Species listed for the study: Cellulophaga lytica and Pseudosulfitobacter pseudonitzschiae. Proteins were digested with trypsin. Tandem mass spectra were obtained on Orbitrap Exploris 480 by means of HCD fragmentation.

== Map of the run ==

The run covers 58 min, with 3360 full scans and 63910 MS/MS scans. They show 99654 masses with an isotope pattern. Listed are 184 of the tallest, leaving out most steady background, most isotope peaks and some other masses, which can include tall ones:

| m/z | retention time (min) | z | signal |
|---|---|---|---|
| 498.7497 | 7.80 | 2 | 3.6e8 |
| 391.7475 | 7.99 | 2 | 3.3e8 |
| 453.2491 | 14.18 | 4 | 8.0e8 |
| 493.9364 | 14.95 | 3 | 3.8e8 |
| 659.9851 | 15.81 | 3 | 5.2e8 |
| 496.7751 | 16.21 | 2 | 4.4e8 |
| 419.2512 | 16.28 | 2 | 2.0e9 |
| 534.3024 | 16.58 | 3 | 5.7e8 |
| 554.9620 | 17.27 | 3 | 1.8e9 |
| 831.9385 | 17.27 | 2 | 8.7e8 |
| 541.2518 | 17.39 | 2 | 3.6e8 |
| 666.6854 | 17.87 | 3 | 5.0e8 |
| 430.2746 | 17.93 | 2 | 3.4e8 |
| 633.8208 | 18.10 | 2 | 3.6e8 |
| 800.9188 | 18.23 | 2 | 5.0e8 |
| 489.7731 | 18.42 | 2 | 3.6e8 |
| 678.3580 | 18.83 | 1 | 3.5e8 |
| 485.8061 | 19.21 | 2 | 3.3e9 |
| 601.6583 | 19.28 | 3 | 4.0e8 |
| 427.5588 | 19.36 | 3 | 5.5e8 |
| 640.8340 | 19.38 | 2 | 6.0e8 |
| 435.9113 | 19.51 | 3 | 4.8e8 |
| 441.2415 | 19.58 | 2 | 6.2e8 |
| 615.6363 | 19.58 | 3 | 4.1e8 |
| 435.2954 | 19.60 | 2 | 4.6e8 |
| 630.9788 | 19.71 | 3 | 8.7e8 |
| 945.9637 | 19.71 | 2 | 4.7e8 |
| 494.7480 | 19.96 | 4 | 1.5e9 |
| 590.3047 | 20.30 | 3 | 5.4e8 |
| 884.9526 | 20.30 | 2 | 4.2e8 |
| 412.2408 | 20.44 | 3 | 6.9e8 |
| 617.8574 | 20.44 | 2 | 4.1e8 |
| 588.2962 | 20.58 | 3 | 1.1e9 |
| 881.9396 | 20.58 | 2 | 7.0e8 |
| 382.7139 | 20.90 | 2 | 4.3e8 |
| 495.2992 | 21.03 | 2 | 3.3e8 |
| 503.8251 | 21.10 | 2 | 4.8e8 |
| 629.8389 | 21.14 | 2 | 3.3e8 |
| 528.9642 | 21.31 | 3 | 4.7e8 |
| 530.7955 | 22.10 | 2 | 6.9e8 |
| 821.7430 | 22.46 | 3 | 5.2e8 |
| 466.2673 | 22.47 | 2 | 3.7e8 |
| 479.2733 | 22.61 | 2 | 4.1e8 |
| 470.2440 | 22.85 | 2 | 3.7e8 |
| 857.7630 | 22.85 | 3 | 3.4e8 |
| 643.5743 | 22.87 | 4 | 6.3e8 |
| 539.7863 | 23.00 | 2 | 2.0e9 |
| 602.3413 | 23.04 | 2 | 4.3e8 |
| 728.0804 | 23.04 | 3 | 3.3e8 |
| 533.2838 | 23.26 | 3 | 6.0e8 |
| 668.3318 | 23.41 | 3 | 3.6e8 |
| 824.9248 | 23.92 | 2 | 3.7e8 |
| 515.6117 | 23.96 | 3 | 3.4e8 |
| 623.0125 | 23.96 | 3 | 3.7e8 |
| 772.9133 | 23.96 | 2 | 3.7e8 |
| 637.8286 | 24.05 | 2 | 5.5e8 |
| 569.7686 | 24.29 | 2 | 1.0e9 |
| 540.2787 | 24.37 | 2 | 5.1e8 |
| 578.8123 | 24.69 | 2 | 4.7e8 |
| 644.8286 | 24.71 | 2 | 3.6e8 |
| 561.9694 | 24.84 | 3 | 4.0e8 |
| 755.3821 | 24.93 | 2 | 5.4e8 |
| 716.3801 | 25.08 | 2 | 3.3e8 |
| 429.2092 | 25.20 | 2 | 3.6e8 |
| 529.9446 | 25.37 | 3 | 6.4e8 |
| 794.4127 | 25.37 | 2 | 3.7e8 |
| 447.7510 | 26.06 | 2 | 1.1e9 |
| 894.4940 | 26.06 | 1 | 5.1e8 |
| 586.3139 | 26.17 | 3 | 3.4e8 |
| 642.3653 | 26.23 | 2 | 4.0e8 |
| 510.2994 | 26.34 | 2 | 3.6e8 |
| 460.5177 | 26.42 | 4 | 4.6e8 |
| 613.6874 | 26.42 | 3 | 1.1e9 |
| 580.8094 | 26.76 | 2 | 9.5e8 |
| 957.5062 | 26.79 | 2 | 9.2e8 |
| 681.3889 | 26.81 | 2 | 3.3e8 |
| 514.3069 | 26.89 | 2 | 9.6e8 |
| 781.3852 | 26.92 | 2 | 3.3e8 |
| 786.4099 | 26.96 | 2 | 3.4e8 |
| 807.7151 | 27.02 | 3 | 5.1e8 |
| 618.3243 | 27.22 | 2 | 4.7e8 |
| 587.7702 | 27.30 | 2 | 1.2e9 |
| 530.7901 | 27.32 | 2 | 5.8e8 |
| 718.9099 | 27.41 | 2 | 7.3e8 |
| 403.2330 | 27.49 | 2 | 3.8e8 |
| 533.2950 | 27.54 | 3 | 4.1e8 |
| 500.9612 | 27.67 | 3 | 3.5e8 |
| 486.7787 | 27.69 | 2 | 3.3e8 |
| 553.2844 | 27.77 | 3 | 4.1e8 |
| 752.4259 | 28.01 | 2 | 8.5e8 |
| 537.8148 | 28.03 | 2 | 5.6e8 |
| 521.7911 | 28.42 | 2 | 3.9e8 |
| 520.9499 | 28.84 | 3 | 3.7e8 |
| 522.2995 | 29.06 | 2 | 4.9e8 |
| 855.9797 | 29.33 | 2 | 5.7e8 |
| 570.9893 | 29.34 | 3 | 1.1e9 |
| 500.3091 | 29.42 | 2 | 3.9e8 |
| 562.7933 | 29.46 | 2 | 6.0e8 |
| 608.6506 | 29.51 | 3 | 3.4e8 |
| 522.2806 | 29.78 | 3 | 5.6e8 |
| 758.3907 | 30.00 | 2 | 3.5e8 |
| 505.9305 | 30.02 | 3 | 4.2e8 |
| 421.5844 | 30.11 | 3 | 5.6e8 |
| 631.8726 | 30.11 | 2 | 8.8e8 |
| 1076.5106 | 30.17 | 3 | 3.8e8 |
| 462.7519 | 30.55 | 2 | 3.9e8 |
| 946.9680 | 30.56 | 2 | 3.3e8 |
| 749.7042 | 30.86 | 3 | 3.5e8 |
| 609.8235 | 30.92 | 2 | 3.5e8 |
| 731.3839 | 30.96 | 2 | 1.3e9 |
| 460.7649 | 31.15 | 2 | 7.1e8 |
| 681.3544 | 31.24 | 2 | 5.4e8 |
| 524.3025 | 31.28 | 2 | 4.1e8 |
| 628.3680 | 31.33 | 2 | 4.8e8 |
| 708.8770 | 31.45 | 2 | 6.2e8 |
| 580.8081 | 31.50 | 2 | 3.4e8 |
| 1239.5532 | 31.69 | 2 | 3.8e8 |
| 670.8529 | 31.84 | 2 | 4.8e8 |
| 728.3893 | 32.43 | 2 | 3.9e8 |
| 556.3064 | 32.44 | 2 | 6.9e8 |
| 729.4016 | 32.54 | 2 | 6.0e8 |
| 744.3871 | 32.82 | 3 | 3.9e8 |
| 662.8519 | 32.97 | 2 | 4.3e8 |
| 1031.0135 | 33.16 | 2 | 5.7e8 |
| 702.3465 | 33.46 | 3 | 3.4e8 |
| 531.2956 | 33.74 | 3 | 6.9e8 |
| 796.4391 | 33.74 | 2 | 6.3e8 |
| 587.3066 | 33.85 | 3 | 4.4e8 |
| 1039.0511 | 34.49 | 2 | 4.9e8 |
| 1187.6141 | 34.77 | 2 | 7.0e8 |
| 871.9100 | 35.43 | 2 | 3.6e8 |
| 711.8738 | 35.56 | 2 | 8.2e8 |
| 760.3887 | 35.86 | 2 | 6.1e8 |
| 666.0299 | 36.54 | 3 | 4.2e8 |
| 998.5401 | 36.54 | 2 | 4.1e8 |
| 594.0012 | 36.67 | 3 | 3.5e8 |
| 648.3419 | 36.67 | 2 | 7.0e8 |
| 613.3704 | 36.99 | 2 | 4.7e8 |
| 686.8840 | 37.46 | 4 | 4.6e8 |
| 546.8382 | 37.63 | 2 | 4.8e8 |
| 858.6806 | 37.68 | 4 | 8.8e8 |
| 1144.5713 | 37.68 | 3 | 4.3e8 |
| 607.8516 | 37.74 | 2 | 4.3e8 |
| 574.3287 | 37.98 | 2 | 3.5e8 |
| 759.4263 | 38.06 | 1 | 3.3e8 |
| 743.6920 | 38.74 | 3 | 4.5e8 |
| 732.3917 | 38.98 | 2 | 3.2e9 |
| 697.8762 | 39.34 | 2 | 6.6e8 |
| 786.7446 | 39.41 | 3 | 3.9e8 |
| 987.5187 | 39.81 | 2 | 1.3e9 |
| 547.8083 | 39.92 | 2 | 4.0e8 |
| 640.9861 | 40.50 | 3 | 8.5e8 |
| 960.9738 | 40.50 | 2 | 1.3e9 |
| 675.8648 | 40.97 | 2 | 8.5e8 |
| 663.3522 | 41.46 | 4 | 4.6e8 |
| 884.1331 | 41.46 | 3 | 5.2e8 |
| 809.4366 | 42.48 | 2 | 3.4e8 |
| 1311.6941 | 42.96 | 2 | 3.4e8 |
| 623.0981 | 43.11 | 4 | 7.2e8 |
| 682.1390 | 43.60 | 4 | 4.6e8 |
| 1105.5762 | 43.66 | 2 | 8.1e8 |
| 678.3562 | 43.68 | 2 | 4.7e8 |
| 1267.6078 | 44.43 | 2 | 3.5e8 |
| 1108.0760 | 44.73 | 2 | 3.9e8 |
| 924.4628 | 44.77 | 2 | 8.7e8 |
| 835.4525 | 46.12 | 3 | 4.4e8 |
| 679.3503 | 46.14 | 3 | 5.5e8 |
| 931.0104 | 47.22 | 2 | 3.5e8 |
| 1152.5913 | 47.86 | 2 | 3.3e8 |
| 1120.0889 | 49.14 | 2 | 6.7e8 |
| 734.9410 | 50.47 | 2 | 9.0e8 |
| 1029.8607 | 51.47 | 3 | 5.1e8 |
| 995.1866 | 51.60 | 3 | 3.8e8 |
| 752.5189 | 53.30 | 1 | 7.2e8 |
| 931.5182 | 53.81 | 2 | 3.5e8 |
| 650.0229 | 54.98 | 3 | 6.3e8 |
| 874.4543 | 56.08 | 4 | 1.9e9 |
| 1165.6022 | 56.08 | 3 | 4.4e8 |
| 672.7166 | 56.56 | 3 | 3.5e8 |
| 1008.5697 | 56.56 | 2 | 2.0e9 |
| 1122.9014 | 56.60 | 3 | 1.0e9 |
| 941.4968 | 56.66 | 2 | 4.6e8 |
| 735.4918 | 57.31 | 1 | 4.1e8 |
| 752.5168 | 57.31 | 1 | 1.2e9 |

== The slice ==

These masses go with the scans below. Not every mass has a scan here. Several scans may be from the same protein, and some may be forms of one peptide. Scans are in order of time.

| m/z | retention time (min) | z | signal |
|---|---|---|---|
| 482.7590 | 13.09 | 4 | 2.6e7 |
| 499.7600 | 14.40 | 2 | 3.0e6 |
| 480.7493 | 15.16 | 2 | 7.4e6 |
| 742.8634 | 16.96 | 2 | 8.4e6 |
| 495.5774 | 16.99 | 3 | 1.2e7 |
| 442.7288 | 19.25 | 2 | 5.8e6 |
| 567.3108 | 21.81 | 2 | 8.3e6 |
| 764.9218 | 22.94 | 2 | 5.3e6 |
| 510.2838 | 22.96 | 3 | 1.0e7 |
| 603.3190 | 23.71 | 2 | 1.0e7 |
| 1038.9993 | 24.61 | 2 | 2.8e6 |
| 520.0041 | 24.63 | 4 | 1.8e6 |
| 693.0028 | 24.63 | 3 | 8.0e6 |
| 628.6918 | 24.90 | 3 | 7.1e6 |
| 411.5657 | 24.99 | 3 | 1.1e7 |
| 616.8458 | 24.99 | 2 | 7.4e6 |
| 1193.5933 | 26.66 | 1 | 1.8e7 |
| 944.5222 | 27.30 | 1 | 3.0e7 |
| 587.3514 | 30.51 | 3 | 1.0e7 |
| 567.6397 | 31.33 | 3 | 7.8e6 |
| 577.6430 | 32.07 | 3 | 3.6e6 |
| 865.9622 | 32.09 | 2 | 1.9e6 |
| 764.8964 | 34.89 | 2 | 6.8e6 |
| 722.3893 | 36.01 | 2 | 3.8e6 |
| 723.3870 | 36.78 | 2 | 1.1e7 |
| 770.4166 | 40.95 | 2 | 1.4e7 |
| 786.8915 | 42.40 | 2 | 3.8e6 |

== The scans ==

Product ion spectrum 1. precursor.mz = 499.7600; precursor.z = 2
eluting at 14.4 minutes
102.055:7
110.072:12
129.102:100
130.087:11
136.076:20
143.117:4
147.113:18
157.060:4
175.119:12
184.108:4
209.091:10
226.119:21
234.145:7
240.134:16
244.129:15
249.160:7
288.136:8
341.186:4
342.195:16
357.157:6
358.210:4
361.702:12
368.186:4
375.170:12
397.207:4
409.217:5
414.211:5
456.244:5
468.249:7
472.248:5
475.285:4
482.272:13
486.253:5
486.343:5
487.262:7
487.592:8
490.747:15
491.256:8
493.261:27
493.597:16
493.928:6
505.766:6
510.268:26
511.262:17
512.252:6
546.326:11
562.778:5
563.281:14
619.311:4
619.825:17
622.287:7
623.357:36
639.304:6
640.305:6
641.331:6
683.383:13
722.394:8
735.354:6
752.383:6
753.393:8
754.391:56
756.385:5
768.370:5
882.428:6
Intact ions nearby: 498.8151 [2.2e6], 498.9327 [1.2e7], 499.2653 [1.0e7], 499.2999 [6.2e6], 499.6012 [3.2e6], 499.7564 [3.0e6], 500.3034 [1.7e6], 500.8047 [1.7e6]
Fragment matches:
ion	m/z
a1	102.055
immonium H	110.072
y1-H2O	129.102
y1-NH3	130.087
y1	147.113
a2	288.136
y6^2+	342.195
y4	475.285
parent-H2O^2+	490.747
y5	546.326
y6	683.383
Putative peptide: EWHALNTK 75%; else DKMITAYR selected as M+1 10%
The fragments do not clearly separate these candidates.

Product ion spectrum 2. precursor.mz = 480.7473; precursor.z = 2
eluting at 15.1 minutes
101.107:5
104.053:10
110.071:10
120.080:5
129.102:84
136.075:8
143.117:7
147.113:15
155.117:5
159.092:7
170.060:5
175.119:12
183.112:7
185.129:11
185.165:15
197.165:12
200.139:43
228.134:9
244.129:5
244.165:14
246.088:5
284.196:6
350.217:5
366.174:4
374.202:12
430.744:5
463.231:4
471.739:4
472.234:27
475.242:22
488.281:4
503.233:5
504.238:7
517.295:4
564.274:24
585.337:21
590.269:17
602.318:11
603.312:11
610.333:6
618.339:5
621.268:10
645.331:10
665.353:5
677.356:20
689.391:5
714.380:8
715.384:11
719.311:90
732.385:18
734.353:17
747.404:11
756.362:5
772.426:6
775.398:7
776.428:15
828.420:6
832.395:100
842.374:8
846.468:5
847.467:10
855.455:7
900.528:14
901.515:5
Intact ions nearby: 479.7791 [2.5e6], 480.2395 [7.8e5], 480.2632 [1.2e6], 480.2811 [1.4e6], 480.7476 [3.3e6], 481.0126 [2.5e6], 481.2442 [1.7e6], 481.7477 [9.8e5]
Fragment matches:
ion	m/z
a1	101.107
immonium W	159.092
y1	175.119
parent-H2O^2+	471.739
parent-NH3^2+	472.234
y3	475.242
y4	590.269
y5	719.311
y6	832.395
Putative peptide: KLEDNWR 90%

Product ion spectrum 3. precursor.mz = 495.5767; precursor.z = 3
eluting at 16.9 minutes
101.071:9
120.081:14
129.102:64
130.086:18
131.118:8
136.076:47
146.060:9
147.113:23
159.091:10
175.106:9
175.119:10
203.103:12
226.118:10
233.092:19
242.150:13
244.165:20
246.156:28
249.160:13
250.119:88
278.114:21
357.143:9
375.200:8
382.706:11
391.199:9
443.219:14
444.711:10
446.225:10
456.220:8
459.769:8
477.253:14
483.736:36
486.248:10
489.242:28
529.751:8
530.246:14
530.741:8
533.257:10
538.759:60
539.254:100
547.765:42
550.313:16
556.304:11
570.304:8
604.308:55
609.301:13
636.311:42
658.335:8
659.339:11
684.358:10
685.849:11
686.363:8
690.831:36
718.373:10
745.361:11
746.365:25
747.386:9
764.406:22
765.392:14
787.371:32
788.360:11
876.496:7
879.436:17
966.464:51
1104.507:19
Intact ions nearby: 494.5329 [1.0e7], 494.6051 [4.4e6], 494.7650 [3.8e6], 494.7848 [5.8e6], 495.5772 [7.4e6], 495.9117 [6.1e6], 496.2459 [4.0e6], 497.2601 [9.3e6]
Fragment matches:
ion	m/z
immonium Q	101.071
immonium F	120.081
immonium Y	136.076
y1	175.119
IQ internal	242.150
y2	246.156
a2	250.119
b2	278.114
y3	375.200
y6^2+	382.706
b3	391.199
y8^2+	483.736
y4	489.242
y9-H2O^2+	538.759
y9-NH3^2+	539.254
y9^2+	547.765
y10^2+	604.308
y5	636.311
y6-NH3	747.386
y6	764.406
y7	879.436
y8	966.464
Putative peptide: NYIQSDKFNEAR 99%

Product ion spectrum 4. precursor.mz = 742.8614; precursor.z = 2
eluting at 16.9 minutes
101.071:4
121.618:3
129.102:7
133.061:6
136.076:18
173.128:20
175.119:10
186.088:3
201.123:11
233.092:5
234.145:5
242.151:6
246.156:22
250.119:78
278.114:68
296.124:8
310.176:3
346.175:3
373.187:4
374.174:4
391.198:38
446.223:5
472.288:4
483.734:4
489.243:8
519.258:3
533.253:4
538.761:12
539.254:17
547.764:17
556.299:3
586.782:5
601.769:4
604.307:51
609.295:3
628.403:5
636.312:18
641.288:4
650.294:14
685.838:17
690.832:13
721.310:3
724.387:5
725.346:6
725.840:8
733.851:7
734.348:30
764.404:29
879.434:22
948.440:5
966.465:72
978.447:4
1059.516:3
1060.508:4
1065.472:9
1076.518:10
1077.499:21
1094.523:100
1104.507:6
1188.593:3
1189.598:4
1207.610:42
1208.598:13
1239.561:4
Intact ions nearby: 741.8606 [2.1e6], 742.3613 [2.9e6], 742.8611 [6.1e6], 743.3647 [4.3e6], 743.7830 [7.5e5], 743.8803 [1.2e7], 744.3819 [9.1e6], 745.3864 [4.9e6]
Same neutral mass as scan 3, in a different charge state and at about the same time. Recurring here: that scan's y4, y5, y6, y7, y8, y8^2+, y9^2+ and y10^2+.
Fragment matches:
ion	m/z
immonium Q	101.071
immonium Y	136.076
y1	175.119
IQ internal	242.151
y2	246.156
a2	250.119
b2	278.114
b3-H2O	373.187
b3-NH3	374.174
b3	391.198
y8^2+	483.734
y4	489.243
b4	519.258
y9-H2O^2+	538.761
y9-NH3^2+	539.254
y9^2+	547.764
y10^2+	604.307
y5	636.312
y11^2+	685.838
b6	721.310
parent-H2O^2+	733.851
parent-NH3^2+	734.348
y6	764.404
y7	879.434
y8	966.465
y9-H2O	1076.518
y9-NH3	1077.499
y9	1094.523
y10-H2O	1189.598
y10	1207.610
b10	1239.561
Putative peptide: NYIQSDKFNEAR 99%

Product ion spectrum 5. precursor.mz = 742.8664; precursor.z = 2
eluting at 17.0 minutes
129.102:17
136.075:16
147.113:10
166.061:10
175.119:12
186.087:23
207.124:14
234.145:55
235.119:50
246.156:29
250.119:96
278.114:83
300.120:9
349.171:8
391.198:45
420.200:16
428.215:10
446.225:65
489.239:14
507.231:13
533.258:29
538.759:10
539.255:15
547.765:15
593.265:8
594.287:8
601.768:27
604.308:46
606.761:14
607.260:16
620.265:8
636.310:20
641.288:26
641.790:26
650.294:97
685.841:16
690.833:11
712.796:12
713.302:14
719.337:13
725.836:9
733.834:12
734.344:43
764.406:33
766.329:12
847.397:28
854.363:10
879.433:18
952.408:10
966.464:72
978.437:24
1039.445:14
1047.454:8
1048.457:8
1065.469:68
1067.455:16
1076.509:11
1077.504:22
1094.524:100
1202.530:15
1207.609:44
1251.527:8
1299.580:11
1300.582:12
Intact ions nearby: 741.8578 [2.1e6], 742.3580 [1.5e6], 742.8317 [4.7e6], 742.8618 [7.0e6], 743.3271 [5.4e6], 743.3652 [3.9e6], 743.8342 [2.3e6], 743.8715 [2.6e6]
Same neutral mass as scan 3, at another charge and at about the same time. Recurring here: that scan's y2, y4, y5, y6, y7, y8, y9^2+ and y10^2+.
Fragment matches:
ion	m/z
immonium Y	136.075
y1	175.119
y2	246.156
a2	250.119
b2	278.114
b3	391.198
y4	489.239
y9-H2O^2+	538.759
y9-NH3^2+	539.255
y9^2+	547.765
y10^2+	604.308
y5	636.310
y11^2+	685.841
parent-NH3^2+	734.344
y6	764.406
y7	879.433
y8	966.464
y9-H2O	1076.509
y9-NH3	1077.504
y9	1094.524
y10	1207.609
Putative peptide: NYIQSDKFNEAR 90%

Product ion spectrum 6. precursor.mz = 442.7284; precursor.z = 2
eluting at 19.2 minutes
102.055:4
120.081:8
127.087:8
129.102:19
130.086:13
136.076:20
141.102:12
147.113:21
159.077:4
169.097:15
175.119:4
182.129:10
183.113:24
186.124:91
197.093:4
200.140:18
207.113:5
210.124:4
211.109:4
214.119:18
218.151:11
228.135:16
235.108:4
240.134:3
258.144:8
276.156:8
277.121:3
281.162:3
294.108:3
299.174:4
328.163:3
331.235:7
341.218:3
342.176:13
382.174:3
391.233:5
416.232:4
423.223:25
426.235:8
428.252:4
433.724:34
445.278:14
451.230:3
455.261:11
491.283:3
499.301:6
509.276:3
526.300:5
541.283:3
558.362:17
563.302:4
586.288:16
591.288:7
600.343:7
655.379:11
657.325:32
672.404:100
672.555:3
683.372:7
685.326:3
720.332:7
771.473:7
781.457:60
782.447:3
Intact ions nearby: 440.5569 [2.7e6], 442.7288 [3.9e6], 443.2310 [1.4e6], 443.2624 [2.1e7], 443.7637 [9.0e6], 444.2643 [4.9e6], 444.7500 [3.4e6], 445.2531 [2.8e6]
Fragment matches:
ion	m/z
immonium E	102.055
immonium F	120.081
y1-H2O	129.102
y1-NH3	130.086
immonium Y	136.076
y1	147.113
a2	200.140
b2-H2O	210.124
b2-NH3	211.109
b2	228.135
y2-H2O	258.144
y2	276.156
b3-H2O	281.162
b3	299.174
AYF internal	382.174
y3	423.223
parent-H2O^2+	433.724
y4	586.288
b5-H2O	591.288
y5	657.325
b6-H2O	720.332
Putative peptide: QVAYFEK 99%
Further peaks fit a co-eluting peptide: NVNINLAK (2+, m/z 443.26): b2 214.119, y2 218.151, b3 328.163, y3 331.235, y4 445.278, y5 558.362, y6 672.404, y7 771.473

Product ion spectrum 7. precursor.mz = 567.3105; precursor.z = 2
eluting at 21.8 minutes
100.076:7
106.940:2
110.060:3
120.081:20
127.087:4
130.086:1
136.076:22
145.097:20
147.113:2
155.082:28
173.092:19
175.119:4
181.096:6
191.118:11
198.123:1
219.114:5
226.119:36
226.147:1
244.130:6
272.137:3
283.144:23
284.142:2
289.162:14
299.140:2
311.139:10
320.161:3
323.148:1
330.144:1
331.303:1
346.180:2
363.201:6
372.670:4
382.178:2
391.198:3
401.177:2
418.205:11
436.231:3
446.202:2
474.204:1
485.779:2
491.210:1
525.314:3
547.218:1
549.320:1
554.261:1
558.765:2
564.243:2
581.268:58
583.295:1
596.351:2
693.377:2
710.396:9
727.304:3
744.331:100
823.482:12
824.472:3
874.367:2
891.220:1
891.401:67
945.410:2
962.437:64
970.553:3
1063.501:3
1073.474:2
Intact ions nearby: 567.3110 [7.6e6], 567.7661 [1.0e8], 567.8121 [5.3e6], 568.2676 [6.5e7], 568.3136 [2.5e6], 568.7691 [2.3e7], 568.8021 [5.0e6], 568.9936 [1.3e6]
Fragment matches:
ion	m/z
immonium F	120.081
y1-NH3	130.086
immonium Y	136.076
y1	147.113
a2	283.144
b2	311.139
y8^2+	485.779
y4	525.314
y5	596.351
y6-NH3	693.377
y6	710.396
y7	823.482
y8	970.553
Putative peptide: YFINAHLQK 90%

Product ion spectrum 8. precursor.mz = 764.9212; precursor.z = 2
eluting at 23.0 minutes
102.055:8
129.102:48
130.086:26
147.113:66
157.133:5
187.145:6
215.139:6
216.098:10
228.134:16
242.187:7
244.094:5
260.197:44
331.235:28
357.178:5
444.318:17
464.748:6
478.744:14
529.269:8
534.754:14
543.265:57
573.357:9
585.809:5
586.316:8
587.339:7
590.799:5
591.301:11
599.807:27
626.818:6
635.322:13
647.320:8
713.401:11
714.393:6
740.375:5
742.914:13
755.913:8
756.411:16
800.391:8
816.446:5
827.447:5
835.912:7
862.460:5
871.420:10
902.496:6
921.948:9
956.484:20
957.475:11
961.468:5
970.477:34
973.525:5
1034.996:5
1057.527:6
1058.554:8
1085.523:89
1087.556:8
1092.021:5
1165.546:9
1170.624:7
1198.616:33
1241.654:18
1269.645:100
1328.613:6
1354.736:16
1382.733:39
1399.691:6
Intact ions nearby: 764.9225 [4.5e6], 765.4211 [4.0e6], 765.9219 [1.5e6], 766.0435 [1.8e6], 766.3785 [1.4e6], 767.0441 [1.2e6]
Fragment matches:
ion	m/z
immonium E	102.055
y1-H2O	129.102
y1-NH3	130.086
y1	147.113
b2	216.098
y2-H2O	242.187
EN internal	244.094
y2	260.197
y3	331.235
LEN internal	357.178
y4	444.318
b8^2+	478.744
b9-NH3^2+	534.754
b9^2+	543.265
y5	573.357
b10-H2O^2+	590.799
b10-NH3^2+	591.301
b10^2+	599.807
b11-NH3^2+	626.818
b11^2+	635.322
b6	713.401
y12^2+	714.393
parent-H2O^2+	755.913
parent-NH3^2+	756.411
y7	816.446
b7	827.447
b8	956.484
a9	1057.527
b9	1085.523
b10	1198.616
a11	1241.654
b11	1269.645
a12	1354.736
b12	1382.733
Putative peptide: TNVRLENEELAIK 99%

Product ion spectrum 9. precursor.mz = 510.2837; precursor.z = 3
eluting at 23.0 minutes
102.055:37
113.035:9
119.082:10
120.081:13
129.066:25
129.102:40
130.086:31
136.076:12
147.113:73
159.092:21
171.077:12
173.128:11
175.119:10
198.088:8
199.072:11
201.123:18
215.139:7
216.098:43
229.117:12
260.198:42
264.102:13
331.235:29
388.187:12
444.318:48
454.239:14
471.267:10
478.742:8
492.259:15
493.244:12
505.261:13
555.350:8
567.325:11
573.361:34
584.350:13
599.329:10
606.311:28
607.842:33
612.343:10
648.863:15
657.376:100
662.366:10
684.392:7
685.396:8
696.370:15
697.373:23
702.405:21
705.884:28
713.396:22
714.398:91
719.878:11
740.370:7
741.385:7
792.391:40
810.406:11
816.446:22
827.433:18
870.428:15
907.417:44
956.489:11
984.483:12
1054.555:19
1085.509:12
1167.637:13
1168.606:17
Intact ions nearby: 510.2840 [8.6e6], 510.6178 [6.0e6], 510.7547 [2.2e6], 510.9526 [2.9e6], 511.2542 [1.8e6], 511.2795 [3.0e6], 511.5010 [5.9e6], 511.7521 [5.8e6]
The same neutral mass as scan 8, in a different charge state and at about the same time. Shared peaks include that scan's b8^2+, y1, y2, y3, y4, y5, y7 and y12^2+.
Fragment matches:
ion	m/z
immonium E	102.055
y1-H2O	129.102
y1-NH3	130.086
y1	147.113
b2-H2O	198.088
b2-NH3	199.072
b2	216.098
y2	260.198
y3	331.235
y4	444.318
b4-NH3	454.239
b4	471.267
b8^2+	478.742
y5-H2O	555.350
b5-NH3	567.325
y5	573.361
b5	584.350
y10-NH3^2+	599.329
y10^2+	607.842
y11-NH3^2+	648.863
y11^2+	657.376
y6-H2O	684.392
a6	685.396
b6-NH3	696.370
y6	702.405
y12-NH3^2+	705.884
b6	713.396
y12^2+	714.398
b7-NH3	810.406
y7	816.446
b7	827.433
b8	956.489
Putative peptide: TNVRLENEELAIK 99%
Further peaks fit a co-eluting peptide: IDWTADATK (2+, m/z 510.75): b2 229.117, y5 505.261, y6 606.311, y7 792.391, y8 907.417

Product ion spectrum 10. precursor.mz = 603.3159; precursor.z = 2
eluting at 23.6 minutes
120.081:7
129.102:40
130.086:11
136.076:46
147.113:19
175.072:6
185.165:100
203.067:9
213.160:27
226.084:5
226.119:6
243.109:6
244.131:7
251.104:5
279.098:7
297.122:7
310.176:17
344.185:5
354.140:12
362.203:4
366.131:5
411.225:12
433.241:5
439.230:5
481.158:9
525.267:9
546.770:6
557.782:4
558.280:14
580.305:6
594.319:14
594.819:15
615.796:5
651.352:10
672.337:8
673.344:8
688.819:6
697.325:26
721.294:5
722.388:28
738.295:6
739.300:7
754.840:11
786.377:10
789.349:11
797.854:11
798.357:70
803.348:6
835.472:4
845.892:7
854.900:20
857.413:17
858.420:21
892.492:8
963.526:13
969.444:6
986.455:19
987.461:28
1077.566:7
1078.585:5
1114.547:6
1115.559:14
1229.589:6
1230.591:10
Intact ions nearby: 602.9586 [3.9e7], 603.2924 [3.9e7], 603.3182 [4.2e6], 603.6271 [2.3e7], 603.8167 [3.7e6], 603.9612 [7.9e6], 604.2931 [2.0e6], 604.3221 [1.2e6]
Fragment matches:
ion	m/z
immonium F	120.081
y1-H2O	129.102
y1-NH3	130.086
y1	147.113
b2-NH3	226.084
b2	243.109
b3-NH3	297.122
b4-NH3	354.140
y3	362.203
y4	433.241
y5	580.305
parent-H2O^2+	594.319
parent-H2O^2+ M+1	594.819
y6	651.352
y7	722.388
y8	835.472
y9	892.492
y10	963.526
y11	1077.566
Putative peptide: QNAGIAAFANTK 90%
Further peaks fit a co-eluting peptide: VLSDYDKEANFNTYK (3+, m/z 602.96): b2 213.160, y2 310.176, y3 411.225, y4 525.267, y5 672.337, y6 786.377, y7 857.413, y8 986.455, y9 1114.547, y10 1229.589

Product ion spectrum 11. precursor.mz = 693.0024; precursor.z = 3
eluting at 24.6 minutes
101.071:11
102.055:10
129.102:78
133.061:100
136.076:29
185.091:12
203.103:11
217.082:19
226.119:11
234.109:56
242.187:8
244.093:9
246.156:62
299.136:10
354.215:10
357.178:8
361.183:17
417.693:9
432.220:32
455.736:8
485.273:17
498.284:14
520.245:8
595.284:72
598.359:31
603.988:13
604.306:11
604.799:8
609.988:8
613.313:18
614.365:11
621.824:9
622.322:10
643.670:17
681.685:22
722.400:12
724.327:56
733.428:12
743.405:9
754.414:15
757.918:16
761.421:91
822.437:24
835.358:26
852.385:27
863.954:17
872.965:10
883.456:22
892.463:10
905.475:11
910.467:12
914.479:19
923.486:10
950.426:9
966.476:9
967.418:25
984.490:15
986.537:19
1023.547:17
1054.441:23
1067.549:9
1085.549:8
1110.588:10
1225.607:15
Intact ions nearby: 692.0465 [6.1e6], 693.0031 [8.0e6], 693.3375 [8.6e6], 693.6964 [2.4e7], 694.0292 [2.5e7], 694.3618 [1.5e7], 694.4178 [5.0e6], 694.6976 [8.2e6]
Fragment matches:
ion	m/z
immonium Q	101.071
immonium E	102.055
immonium Y	136.076
b2	242.187
y2	246.156
y3	361.183
y7-H2O^2+	417.693
y4	432.220
b7^2+	455.736
y5	595.284
b10-H2O^2+	604.306
b10-NH3^2+	604.799
b10^2+	613.313
y6	724.327
y7-NH3	835.358
y7	852.385
b7-H2O	892.463
b7	910.467
y8	967.418
b8	1023.547
y9	1054.441
b9	1110.588
b10	1225.607
Putative peptide: KLFKYDDLSDQEYADAR 99%
Further peaks fit a co-eluting peptide: KIQDLYPQKLSEAETTTN (3+, m/z 693.70): y1 133.061, y2 234.109, b4 485.273, b5 598.359, b6 761.421, b8 986.537

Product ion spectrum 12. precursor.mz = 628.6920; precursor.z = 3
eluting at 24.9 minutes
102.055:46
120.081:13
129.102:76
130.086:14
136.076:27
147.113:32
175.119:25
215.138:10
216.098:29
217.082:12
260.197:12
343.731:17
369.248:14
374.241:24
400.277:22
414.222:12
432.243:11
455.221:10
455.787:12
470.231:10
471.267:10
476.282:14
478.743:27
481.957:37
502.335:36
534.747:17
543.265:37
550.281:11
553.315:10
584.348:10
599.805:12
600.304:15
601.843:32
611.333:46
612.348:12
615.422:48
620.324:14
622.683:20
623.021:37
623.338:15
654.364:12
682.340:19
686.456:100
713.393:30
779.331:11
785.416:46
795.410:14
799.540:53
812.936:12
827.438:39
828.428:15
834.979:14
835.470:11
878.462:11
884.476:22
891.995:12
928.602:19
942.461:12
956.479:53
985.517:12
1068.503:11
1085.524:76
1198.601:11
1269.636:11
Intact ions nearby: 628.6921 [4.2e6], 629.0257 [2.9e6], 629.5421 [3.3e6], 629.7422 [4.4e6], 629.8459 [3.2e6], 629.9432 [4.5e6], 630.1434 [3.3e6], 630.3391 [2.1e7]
Compared with scan 9, the neutral mass is about 355.22 Da heavier. The peaks in common include scan 9's b4, b5, b6, b7, b8, b8^2+, y1 and y2. Moved by the same mass, divided by the ion's charge: scan 9's y3 to 686.456 (y6 here), y4 to 799.540 (y7 here), y11^2+ to 834.979 (y14^2+ here).
Fragment matches:
ion	m/z
immonium E	102.055
y1-H2O	129.102
y1-NH3	130.086
y1	147.113
b2	216.098
y2	260.197
y6^2+	343.731
y3	374.241
y7^2+	400.277
b7^2+	414.222
y8-H2O^2+	455.787
b8-NH3^2+	470.231
b4	471.267
b8^2+	478.743
y4	502.335
b9-NH3^2+	534.747
b9^2+	543.265
b5	584.348
b10^2+	599.805
b10^2+ M+1	600.304
y5	615.422
parent-H2O^3+	622.683
parent-NH3^3+	623.021
y6	686.456
b6	713.393
y7	799.540
b14^2+	812.936
b7	827.438
y14^2+	834.979
b8	956.479
b9-NH3	1068.503
b9	1085.524
b10	1198.601
b11	1269.636
Putative peptide: TNVRLENEELAIKNLK 99%

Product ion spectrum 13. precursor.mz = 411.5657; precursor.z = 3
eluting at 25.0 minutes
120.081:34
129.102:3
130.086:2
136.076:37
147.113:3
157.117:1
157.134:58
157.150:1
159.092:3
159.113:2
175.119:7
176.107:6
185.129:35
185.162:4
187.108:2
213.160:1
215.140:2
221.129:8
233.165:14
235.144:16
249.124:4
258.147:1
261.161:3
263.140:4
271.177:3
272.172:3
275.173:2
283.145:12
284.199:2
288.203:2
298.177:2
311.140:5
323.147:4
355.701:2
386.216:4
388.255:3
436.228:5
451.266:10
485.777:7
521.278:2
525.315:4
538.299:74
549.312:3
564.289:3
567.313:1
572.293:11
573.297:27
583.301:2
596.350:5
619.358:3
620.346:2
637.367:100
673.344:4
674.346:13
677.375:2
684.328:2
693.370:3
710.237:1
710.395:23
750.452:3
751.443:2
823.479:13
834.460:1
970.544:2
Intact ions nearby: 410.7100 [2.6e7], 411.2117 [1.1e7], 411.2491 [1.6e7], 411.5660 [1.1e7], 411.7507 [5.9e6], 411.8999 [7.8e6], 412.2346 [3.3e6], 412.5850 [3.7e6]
Against scan 7, the neutral mass is about 99.07 Da heavier. Recurring here: scan 7's y1, y4, y5, y6, y7, y8 and y8^2+.
Fragment matches:
ion	m/z
immonium F	120.081
y1-H2O	129.102
y1-NH3	130.086
immonium Y	136.076
y1	147.113
a2	235.144
y2-NH3	258.147
b2	263.140
y2	275.173
NAH internal	323.147
y6^2+	355.701
y3	388.255
INAH internal	436.228
y8^2+	485.777
y4	525.315
y9^2+	567.313
y5	596.350
y6-NH3	693.370
y6	710.395
y7	823.479
y8	970.544
Putative peptide: VYFINAHLQK 99%
Further peaks fit a co-eluting peptide: ALVSYIR (2+, m/z 411.25): y1 175.119, b2 185.129, b3 284.199, y2 288.203, y3 451.266, y4 538.299, y5 637.367, y6 750.452

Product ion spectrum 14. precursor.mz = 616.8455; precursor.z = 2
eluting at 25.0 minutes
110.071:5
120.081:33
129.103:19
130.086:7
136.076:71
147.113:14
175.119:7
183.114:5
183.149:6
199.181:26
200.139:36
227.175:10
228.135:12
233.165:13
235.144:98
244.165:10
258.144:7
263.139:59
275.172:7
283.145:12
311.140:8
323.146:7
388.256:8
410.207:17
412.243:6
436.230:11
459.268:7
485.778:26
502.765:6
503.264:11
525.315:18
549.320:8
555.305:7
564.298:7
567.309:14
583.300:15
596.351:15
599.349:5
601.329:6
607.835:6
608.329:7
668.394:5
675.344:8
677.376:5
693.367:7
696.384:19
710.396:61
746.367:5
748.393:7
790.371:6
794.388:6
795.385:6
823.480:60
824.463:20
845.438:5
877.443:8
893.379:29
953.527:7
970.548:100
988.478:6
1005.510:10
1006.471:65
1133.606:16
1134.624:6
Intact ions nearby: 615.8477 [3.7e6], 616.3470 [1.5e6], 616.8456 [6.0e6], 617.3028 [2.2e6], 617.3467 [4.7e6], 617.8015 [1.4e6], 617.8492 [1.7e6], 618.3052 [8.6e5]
Same neutral mass as scan 13, in a different charge state and at about the same time. Recurring here: that scan's y3, y4, y5, y6, y7, y8, y8^2+ and y9^2+.
Fragment matches:
ion	m/z
immonium H	110.071
immonium F	120.081
y1-H2O	129.103
y1-NH3	130.086
immonium Y	136.076
y1	147.113
IN-CO internal	200.139
IN internal	228.135
a2	235.144
y2-NH3	258.144
b2	263.139
y2	275.172
YF-CO internal	283.145
YF internal	311.140
NAH internal	323.146
y3	388.256
b3	410.207
y7^2+	412.243
INAH internal	436.230
y8^2+	485.778
y4	525.315
y9^2+	567.309
y5	596.351
parent-H2O^2+	607.835
parent-NH3^2+	608.329
y6-NH3	693.367
y6	710.396
y7	823.480
b7	845.438
y8-NH3	953.527
y8	970.548
y9	1133.606
Putative peptide: VYFINAHLQK 99%

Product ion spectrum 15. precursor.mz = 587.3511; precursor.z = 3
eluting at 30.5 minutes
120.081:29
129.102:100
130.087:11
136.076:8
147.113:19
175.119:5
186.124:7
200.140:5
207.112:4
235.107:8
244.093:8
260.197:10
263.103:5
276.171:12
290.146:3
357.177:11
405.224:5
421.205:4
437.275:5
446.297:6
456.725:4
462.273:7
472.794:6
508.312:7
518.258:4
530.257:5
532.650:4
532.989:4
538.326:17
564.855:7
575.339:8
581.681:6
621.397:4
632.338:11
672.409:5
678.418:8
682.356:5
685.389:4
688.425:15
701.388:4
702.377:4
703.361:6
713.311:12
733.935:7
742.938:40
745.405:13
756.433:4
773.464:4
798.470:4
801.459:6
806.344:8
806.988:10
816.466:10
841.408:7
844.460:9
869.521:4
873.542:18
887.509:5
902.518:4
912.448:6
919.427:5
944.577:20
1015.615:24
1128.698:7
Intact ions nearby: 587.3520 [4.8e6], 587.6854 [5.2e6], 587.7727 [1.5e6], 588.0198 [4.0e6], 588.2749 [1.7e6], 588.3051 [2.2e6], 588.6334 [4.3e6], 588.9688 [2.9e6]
Fragment matches:
ion	m/z
immonium F	120.081
y1-H2O	129.102
y1-NH3	130.087
y1	147.113
GK internal	186.124
EN internal	244.093
y2	260.197
b2	276.171
ENL internal	357.177
y8^2+	437.275
y4	446.297
y9^2+	472.794
y10^2+	508.312
y15^3+	538.326
y11^2+	564.855
y5	575.339
y12^2+	621.397
b5	632.338
y13^2+	678.418
y6	688.425
b13^2+	701.388
y14-H2O^2+	733.935
y14^2+	742.938
b15-H2O^2+	798.470
y15^2+	806.988
b7	816.466
y8	873.542
b8	887.509
y9	944.577
y10	1015.615
y11	1128.698
Putative peptide: FKENLLAAGKLESVLK 99%

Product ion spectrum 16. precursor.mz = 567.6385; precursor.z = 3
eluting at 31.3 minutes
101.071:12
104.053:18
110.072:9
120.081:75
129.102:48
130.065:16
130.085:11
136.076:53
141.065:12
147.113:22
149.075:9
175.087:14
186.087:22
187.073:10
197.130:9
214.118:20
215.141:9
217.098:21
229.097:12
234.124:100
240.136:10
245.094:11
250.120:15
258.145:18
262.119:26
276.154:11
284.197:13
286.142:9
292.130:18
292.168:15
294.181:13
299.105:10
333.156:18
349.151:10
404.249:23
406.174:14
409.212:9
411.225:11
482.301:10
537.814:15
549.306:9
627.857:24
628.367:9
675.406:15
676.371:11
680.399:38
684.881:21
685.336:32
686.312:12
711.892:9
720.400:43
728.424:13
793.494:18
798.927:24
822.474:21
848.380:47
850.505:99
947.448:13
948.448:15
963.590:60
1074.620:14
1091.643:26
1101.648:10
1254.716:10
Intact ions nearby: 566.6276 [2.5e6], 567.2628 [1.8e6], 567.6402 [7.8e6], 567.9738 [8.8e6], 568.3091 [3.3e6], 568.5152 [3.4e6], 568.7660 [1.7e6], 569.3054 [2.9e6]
Fragment matches:
ion	m/z
immonium Q	101.071
immonium F	120.081
y1-H2O	129.102
y1-NH3	130.085
immonium Y	136.076
y1	147.113
AN internal	186.087
a2	234.124
b2-NH3	245.094
y2-H2O	258.145
b2	262.119
y2	276.154
LGL internal	284.197
YQ internal	292.130
YK internal	292.168
b3	333.156
ANY internal	349.151
y3	404.249
NYQ internal	406.174
y8^2+	482.301
y9-NH3^2+	537.814
y4-H2O	549.306
y10^2+	627.857
y11-NH3^2+	676.371
y5	680.399
y11^2+	684.881
y12-NH3^2+	711.892
y12^2+	720.400
y7	850.505
y8	963.590
y9-NH3	1074.620
y9	1091.643
y10	1254.716
Putative peptide: NFANYQLGLIYKEK 99%
Further peaks fit a co-eluting peptide: ADVYFEDFK (2+, m/z 567.26): b2 187.073, b3 286.142, y2 294.181, y3 409.212, y6 848.380, y7 947.448

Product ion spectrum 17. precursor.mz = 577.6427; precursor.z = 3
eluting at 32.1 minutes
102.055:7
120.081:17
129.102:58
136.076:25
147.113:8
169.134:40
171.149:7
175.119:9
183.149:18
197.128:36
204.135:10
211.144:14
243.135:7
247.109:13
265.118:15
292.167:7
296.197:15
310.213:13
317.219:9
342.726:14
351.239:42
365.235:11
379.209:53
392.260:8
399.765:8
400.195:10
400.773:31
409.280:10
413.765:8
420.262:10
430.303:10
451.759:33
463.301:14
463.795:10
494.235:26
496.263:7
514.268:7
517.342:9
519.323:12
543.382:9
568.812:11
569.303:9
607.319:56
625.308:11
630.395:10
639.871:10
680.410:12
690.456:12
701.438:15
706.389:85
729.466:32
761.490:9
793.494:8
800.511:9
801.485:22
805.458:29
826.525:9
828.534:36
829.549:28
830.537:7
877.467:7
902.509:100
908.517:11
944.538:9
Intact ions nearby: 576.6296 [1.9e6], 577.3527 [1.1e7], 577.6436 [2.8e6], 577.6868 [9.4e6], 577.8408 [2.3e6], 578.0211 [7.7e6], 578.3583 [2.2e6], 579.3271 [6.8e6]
Fragment matches:
ion	m/z
a1	102.055
immonium F	120.081
y1-H2O	129.102
y1	147.113
y2	204.135
y3	317.219
b3	400.195
y4	430.303
y5	543.382
b5	625.308
y6	690.456
y7	761.490
Putative peptide: ERNPQTDEAFLLLGK 90%
Further peaks fit a co-eluting peptide: KYKPIVVPVVIDGFR (3+, m/z 577.35): y1 175.119, b2 292.167, y3 379.209, b3 420.262, y4 494.235, y5 607.319, b5 630.395, y6 706.389, b6 729.466, y7 805.458, b7 828.534, y8 902.509

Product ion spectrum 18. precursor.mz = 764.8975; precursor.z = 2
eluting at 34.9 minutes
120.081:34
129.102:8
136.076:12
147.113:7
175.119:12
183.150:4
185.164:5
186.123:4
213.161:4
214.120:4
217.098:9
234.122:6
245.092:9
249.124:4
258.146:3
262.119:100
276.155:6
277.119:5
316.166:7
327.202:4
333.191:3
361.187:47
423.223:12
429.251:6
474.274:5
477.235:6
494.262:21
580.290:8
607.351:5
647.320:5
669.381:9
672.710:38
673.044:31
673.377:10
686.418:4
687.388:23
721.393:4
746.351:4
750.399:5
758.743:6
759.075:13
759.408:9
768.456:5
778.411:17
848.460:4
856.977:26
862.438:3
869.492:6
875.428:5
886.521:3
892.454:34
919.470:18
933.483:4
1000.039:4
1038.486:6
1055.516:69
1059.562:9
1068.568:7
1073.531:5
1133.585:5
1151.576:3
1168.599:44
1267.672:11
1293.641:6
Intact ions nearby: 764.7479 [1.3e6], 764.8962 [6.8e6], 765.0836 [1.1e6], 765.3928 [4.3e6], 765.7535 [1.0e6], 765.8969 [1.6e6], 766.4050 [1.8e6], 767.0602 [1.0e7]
Fragment matches:
ion	m/z
immonium F	120.081
y1-H2O	129.102
immonium Y	136.076
y1	147.113
VL-CO internal	185.164
NV-CO internal	186.123
VL internal	213.161
NV internal	214.120
a2	234.122
b2-NH3	245.092
FE-CO internal	249.124
y2-H2O	258.146
b2	262.119
y2	276.155
FE internal	277.119
NVL internal	327.202
a3	333.191
b3	361.187
y3	423.223
b4	474.274
y4-NH3	477.235
y4	494.262
y5	607.351
y6	721.393
y7	778.411
y8-NH3	875.428
y8	892.454
y9-NH3	1038.486
y9	1055.516
y10-NH3	1151.576
y10	1168.599
y11	1267.672
Putative peptide: FNVLYNGNIAFEK 99%

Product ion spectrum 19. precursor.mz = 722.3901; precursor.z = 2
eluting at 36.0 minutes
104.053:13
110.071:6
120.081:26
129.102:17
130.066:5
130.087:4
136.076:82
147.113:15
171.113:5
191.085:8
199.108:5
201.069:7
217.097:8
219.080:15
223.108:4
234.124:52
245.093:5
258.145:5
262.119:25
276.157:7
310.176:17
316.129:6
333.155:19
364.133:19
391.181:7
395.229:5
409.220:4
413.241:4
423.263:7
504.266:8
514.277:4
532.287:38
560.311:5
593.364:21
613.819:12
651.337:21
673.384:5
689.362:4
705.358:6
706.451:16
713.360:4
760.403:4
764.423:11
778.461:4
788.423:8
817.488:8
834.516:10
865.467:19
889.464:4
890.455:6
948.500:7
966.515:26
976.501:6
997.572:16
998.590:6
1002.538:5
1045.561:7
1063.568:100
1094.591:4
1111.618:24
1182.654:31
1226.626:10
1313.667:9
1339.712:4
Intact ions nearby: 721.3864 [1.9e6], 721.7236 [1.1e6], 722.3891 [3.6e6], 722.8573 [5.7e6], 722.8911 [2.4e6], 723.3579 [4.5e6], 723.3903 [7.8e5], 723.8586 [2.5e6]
Compared with scan 16, the neutral mass is about 257.13 Da lighter. Recurring here: that scan's b2, b3 and y1. Shifted by that mass: scan 16's y5 to 423.263 (y3 here), y7 to 593.364 (y5 here), y8 to 706.451 (y6 here), y9 to 834.516 (y7 here), y10 to 997.572 (y8 here).
Fragment matches:
ion	m/z
immonium F	120.081
y1-H2O	129.102
y1-NH3	130.087
immonium Y	136.076
y1	147.113
LG internal	171.113
a2	234.124
b2-NH3	245.093
b2	262.119
y2	310.176
b3-NH3	316.129
b3	333.155
y3	423.263
y5	593.364
y6	706.451
y7-NH3	817.488
y7	834.516
y8	997.572
y9-NH3	1094.591
y9	1111.618
y10	1182.654
Putative peptide: NFANYQLGLIYK 99%
Further peaks fit a co-eluting peptide: MSYPTTIFLDEK (2+, m/z 722.86): b2 219.080, y2 276.157, y3 391.181, y4 504.266, y5 651.337, y6 764.423, y7 865.467, y8 966.515, y9 1063.568, y10 1226.626, y11 1313.667

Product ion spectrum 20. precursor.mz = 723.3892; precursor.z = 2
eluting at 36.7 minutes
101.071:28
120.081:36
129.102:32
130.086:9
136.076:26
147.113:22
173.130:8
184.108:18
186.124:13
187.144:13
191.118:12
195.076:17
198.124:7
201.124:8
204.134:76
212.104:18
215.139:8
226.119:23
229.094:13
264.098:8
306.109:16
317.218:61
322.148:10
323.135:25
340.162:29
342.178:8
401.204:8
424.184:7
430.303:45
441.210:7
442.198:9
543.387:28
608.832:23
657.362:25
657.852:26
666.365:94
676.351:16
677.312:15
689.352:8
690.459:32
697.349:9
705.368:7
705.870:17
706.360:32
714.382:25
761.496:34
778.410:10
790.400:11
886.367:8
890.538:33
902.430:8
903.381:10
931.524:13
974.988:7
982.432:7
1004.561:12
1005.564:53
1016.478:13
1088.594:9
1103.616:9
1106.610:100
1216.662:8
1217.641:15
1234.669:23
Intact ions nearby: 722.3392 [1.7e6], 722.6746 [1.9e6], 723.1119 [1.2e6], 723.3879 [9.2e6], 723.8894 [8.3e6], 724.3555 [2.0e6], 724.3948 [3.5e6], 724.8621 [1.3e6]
Compared with scan 17, the neutral mass is about 285.14 Da lighter. The peaks in common include that scan's y1, y2, y3, y4, y5, y6 and y7. Shifted by that mass: that scan's b5 to 340.162 (b3 here).
Fragment matches:
ion	m/z
immonium Q	101.071
immonium F	120.081
y1-H2O	129.102
y1-NH3	130.086
y1	147.113
a2	184.108
y2-H2O	186.124
b2-NH3	195.076
PQ-CO internal	198.124
y2	204.134
b2	212.104
PQ internal	226.119
y3	317.218
b3-H2O	322.148
b3-NH3	323.135
b3	340.162
b4-NH3	424.184
y4	430.303
b4	441.210
y5	543.387
y11-H2O^2+	608.832
y12-H2O^2+	657.362
y12-NH3^2+	657.852
y12^2+	666.365
y6	690.459
parent-H2O^2+	714.382
y7	761.496
b8-NH3	886.367
y8	890.538
b8	903.381
y9	1005.564
b9	1016.478
y10-H2O	1088.594
y10	1106.610
y11-H2O	1216.662
y11-NH3	1217.641
y11	1234.669
Putative peptide: NPQTDEAFLLLGK 99%

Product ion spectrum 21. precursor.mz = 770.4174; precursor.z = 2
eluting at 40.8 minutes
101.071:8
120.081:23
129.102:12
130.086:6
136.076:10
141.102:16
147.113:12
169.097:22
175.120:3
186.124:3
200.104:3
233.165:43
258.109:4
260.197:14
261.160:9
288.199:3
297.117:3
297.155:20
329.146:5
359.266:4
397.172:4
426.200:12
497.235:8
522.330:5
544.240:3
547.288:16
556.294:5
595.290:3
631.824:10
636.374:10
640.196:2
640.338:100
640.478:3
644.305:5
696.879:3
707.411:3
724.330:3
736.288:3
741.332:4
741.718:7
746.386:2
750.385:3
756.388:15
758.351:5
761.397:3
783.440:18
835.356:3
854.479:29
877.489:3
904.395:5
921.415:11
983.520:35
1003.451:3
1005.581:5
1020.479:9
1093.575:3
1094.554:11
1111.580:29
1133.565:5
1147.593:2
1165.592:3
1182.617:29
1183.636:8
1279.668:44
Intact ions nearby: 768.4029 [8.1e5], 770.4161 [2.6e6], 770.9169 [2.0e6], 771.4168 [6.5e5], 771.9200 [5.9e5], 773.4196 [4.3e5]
Fragment matches:
ion	m/z
immonium Q	101.071
immonium F	120.081
y1-H2O	129.102
y1-NH3	130.086
immonium Y	136.076
PA-CO internal	141.102
y1	147.113
PA internal	169.097
AQ internal	200.104
a2	233.165
QE internal	258.109
y2	260.197
b2	261.160
PAQ internal	297.155
AQE internal	329.146
y3	359.266
PAQE internal	426.200
PAQEA internal	497.235
y4	522.330
y9-H2O^2+	547.288
y9^2+	556.294
y11-NH3^2+	631.824
y5	636.374
y11^2+	640.338
PAQEAF internal	644.305
y12^2+	696.879
y6	783.440
y7	854.479
y8	983.520
y9-H2O	1093.575
y9-NH3	1094.554
y9	1111.580
y10-NH3	1165.592
y10	1182.617
y11	1279.668
Putative peptide: FIPAQEAFNYVLK 99%

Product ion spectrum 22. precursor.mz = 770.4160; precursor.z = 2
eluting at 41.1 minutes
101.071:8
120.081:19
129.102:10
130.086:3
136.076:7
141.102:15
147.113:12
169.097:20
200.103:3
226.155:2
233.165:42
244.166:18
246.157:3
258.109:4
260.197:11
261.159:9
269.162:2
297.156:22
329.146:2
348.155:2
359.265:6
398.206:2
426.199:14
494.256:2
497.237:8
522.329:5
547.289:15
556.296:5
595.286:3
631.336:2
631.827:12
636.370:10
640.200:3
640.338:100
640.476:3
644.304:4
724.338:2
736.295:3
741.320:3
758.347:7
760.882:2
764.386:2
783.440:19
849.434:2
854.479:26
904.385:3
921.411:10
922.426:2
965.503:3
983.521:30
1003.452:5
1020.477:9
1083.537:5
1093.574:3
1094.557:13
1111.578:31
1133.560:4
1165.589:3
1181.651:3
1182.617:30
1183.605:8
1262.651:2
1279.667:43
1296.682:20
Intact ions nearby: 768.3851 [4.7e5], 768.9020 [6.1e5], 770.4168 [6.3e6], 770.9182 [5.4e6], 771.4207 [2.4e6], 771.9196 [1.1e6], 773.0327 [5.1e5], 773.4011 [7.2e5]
The same precursor as scan 21 and at about the same time. Recurring here: that scan's y6, y7, y8, y9, y9^2+, y10, y11 and y11^2+.
Fragment matches:
ion	m/z
immonium Q	101.071
immonium F	120.081
y1-H2O	129.102
y1-NH3	130.086
immonium Y	136.076
PA-CO internal	141.102
y1	147.113
PA internal	169.097
AQ internal	200.103
a2	233.165
QE internal	258.109
y2	260.197
b2	261.159
PAQ internal	297.156
AQE internal	329.146
EAF internal	348.155
y3	359.265
PAQE internal	426.199
PAQEA internal	497.237
y4	522.329
y9-H2O^2+	547.289
y9^2+	556.296
y11-H2O^2+	631.336
y11-NH3^2+	631.827
y5	636.370
y11^2+	640.338
PAQEAF internal	644.304
y6	783.440
y7	854.479
y8-H2O	965.503
y8	983.521
y9-H2O	1093.574
y9-NH3	1094.557
y9	1111.578
y10-NH3	1165.589
y10	1182.617
y11-NH3	1262.651
y11	1279.667
Putative peptide: FIPAQEAFNYVLK 99%

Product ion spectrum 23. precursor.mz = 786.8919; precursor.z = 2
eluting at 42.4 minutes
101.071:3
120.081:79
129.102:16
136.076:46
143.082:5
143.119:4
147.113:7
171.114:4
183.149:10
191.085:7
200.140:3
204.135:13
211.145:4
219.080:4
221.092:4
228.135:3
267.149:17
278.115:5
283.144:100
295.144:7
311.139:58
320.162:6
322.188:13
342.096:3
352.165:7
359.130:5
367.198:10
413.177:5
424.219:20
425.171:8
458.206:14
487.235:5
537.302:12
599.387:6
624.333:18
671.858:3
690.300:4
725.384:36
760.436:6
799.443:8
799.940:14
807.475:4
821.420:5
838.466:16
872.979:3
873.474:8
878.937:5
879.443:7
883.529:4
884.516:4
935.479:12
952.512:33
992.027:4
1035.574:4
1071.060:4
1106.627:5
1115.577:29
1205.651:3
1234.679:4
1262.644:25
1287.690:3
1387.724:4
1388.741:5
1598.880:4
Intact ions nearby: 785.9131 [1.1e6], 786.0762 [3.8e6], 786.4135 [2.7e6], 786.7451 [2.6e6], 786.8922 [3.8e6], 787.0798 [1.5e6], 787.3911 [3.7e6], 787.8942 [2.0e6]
Fragment matches:
ion	m/z
immonium F	120.081
y1-H2O	129.102
immonium Y	136.076
LG-CO internal	143.119
y1	147.113
LG internal	171.114
NI-CO internal	200.140
y2	204.135
GY internal	221.092
NI internal	228.135
YN internal	278.115
a2	283.144
b2	311.139
y3	367.198
y4	424.219
b3	458.206
y5	537.302
y6	624.333
y7	725.384
y8	838.466
y9-NH3	935.479
y9	952.512
y10	1115.577
y11	1262.644
Putative peptide: FYFYNITSLGYGK 99%

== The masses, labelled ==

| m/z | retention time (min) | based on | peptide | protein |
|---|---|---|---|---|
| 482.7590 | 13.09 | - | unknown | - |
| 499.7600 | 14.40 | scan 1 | EWHALNTK (uncertain) | TPR domain protein (F0RHU7), if the peptide is right |
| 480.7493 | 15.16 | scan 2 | KLEDNWR | TPR domain protein (F0RHU7) |
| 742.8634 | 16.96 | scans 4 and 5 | NYIQSDKFNEAR | TPR domain protein (F0RHU7) |
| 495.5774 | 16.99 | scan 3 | NYIQSDKFNEAR | TPR domain protein (F0RHU7) |
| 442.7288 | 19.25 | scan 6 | QVAYFEK | TPR domain protein (F0RHU7) |
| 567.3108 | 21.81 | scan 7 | YFINAHLQK | TPR domain protein (F0RHU7) |
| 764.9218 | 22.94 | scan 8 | TNVRLENEELAIK | TPR domain protein (F0RHU7) |
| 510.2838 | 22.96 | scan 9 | TNVRLENEELAIK | TPR domain protein (F0RHU7) |
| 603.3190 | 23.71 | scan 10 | QNAGIAAFANTK | TPR domain protein (F0RHU7) |
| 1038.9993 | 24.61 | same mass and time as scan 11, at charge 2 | KLFKYDDLSDQEYADAR | TPR domain protein (F0RHU7) |
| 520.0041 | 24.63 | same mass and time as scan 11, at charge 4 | KLFKYDDLSDQEYADAR | TPR domain protein (F0RHU7) |
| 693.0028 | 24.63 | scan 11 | KLFKYDDLSDQEYADAR | TPR domain protein (F0RHU7) |
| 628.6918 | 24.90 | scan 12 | TNVRLENEELAIKNLK | TPR domain protein (F0RHU7) |
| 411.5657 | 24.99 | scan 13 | VYFINAHLQK | TPR domain protein (F0RHU7) |
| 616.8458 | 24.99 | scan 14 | VYFINAHLQK | TPR domain protein (F0RHU7) |
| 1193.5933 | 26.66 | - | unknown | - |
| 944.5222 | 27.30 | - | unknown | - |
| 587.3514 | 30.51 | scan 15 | FKENLLAAGKLESVLK | TPR domain protein (F0RHU7) |
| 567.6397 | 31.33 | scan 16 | NFANYQLGLIYKEK | TPR domain protein (F0RHU7) |
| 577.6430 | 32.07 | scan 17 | ERNPQTDEAFLLLGK | TPR domain protein (F0RHU7) |
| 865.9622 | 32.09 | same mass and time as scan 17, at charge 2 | ERNPQTDEAFLLLGK | TPR domain protein (F0RHU7) |
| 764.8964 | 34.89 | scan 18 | FNVLYNGNIAFEK | TPR domain protein (F0RHU7) |
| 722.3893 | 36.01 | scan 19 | NFANYQLGLIYK | TPR domain protein (F0RHU7) |
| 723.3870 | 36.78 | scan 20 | NPQTDEAFLLLGK | TPR domain protein (F0RHU7) |
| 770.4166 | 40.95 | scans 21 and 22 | FIPAQEAFNYVLK | TPR domain protein (F0RHU7) |
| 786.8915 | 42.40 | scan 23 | FYFYNITSLGYGK | TPR domain protein (F0RHU7) |

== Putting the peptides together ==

- Scans 2, 3, 4, 5, 6, 7, 8, 9, 10, 11, 12, 13, 14, 15, 16, 17, 18, 19, 20, 21, 22 and 23: 17 peptides of TPR domain protein (Celly_1384, F0RHU7). These scans cover residues 40-52, 113-127, 135-159, 165-197, 267-276, 420-426, 446-457, 466-478, 489-495 and 551-580 of its 849 residues. Scan 1 may belong here too.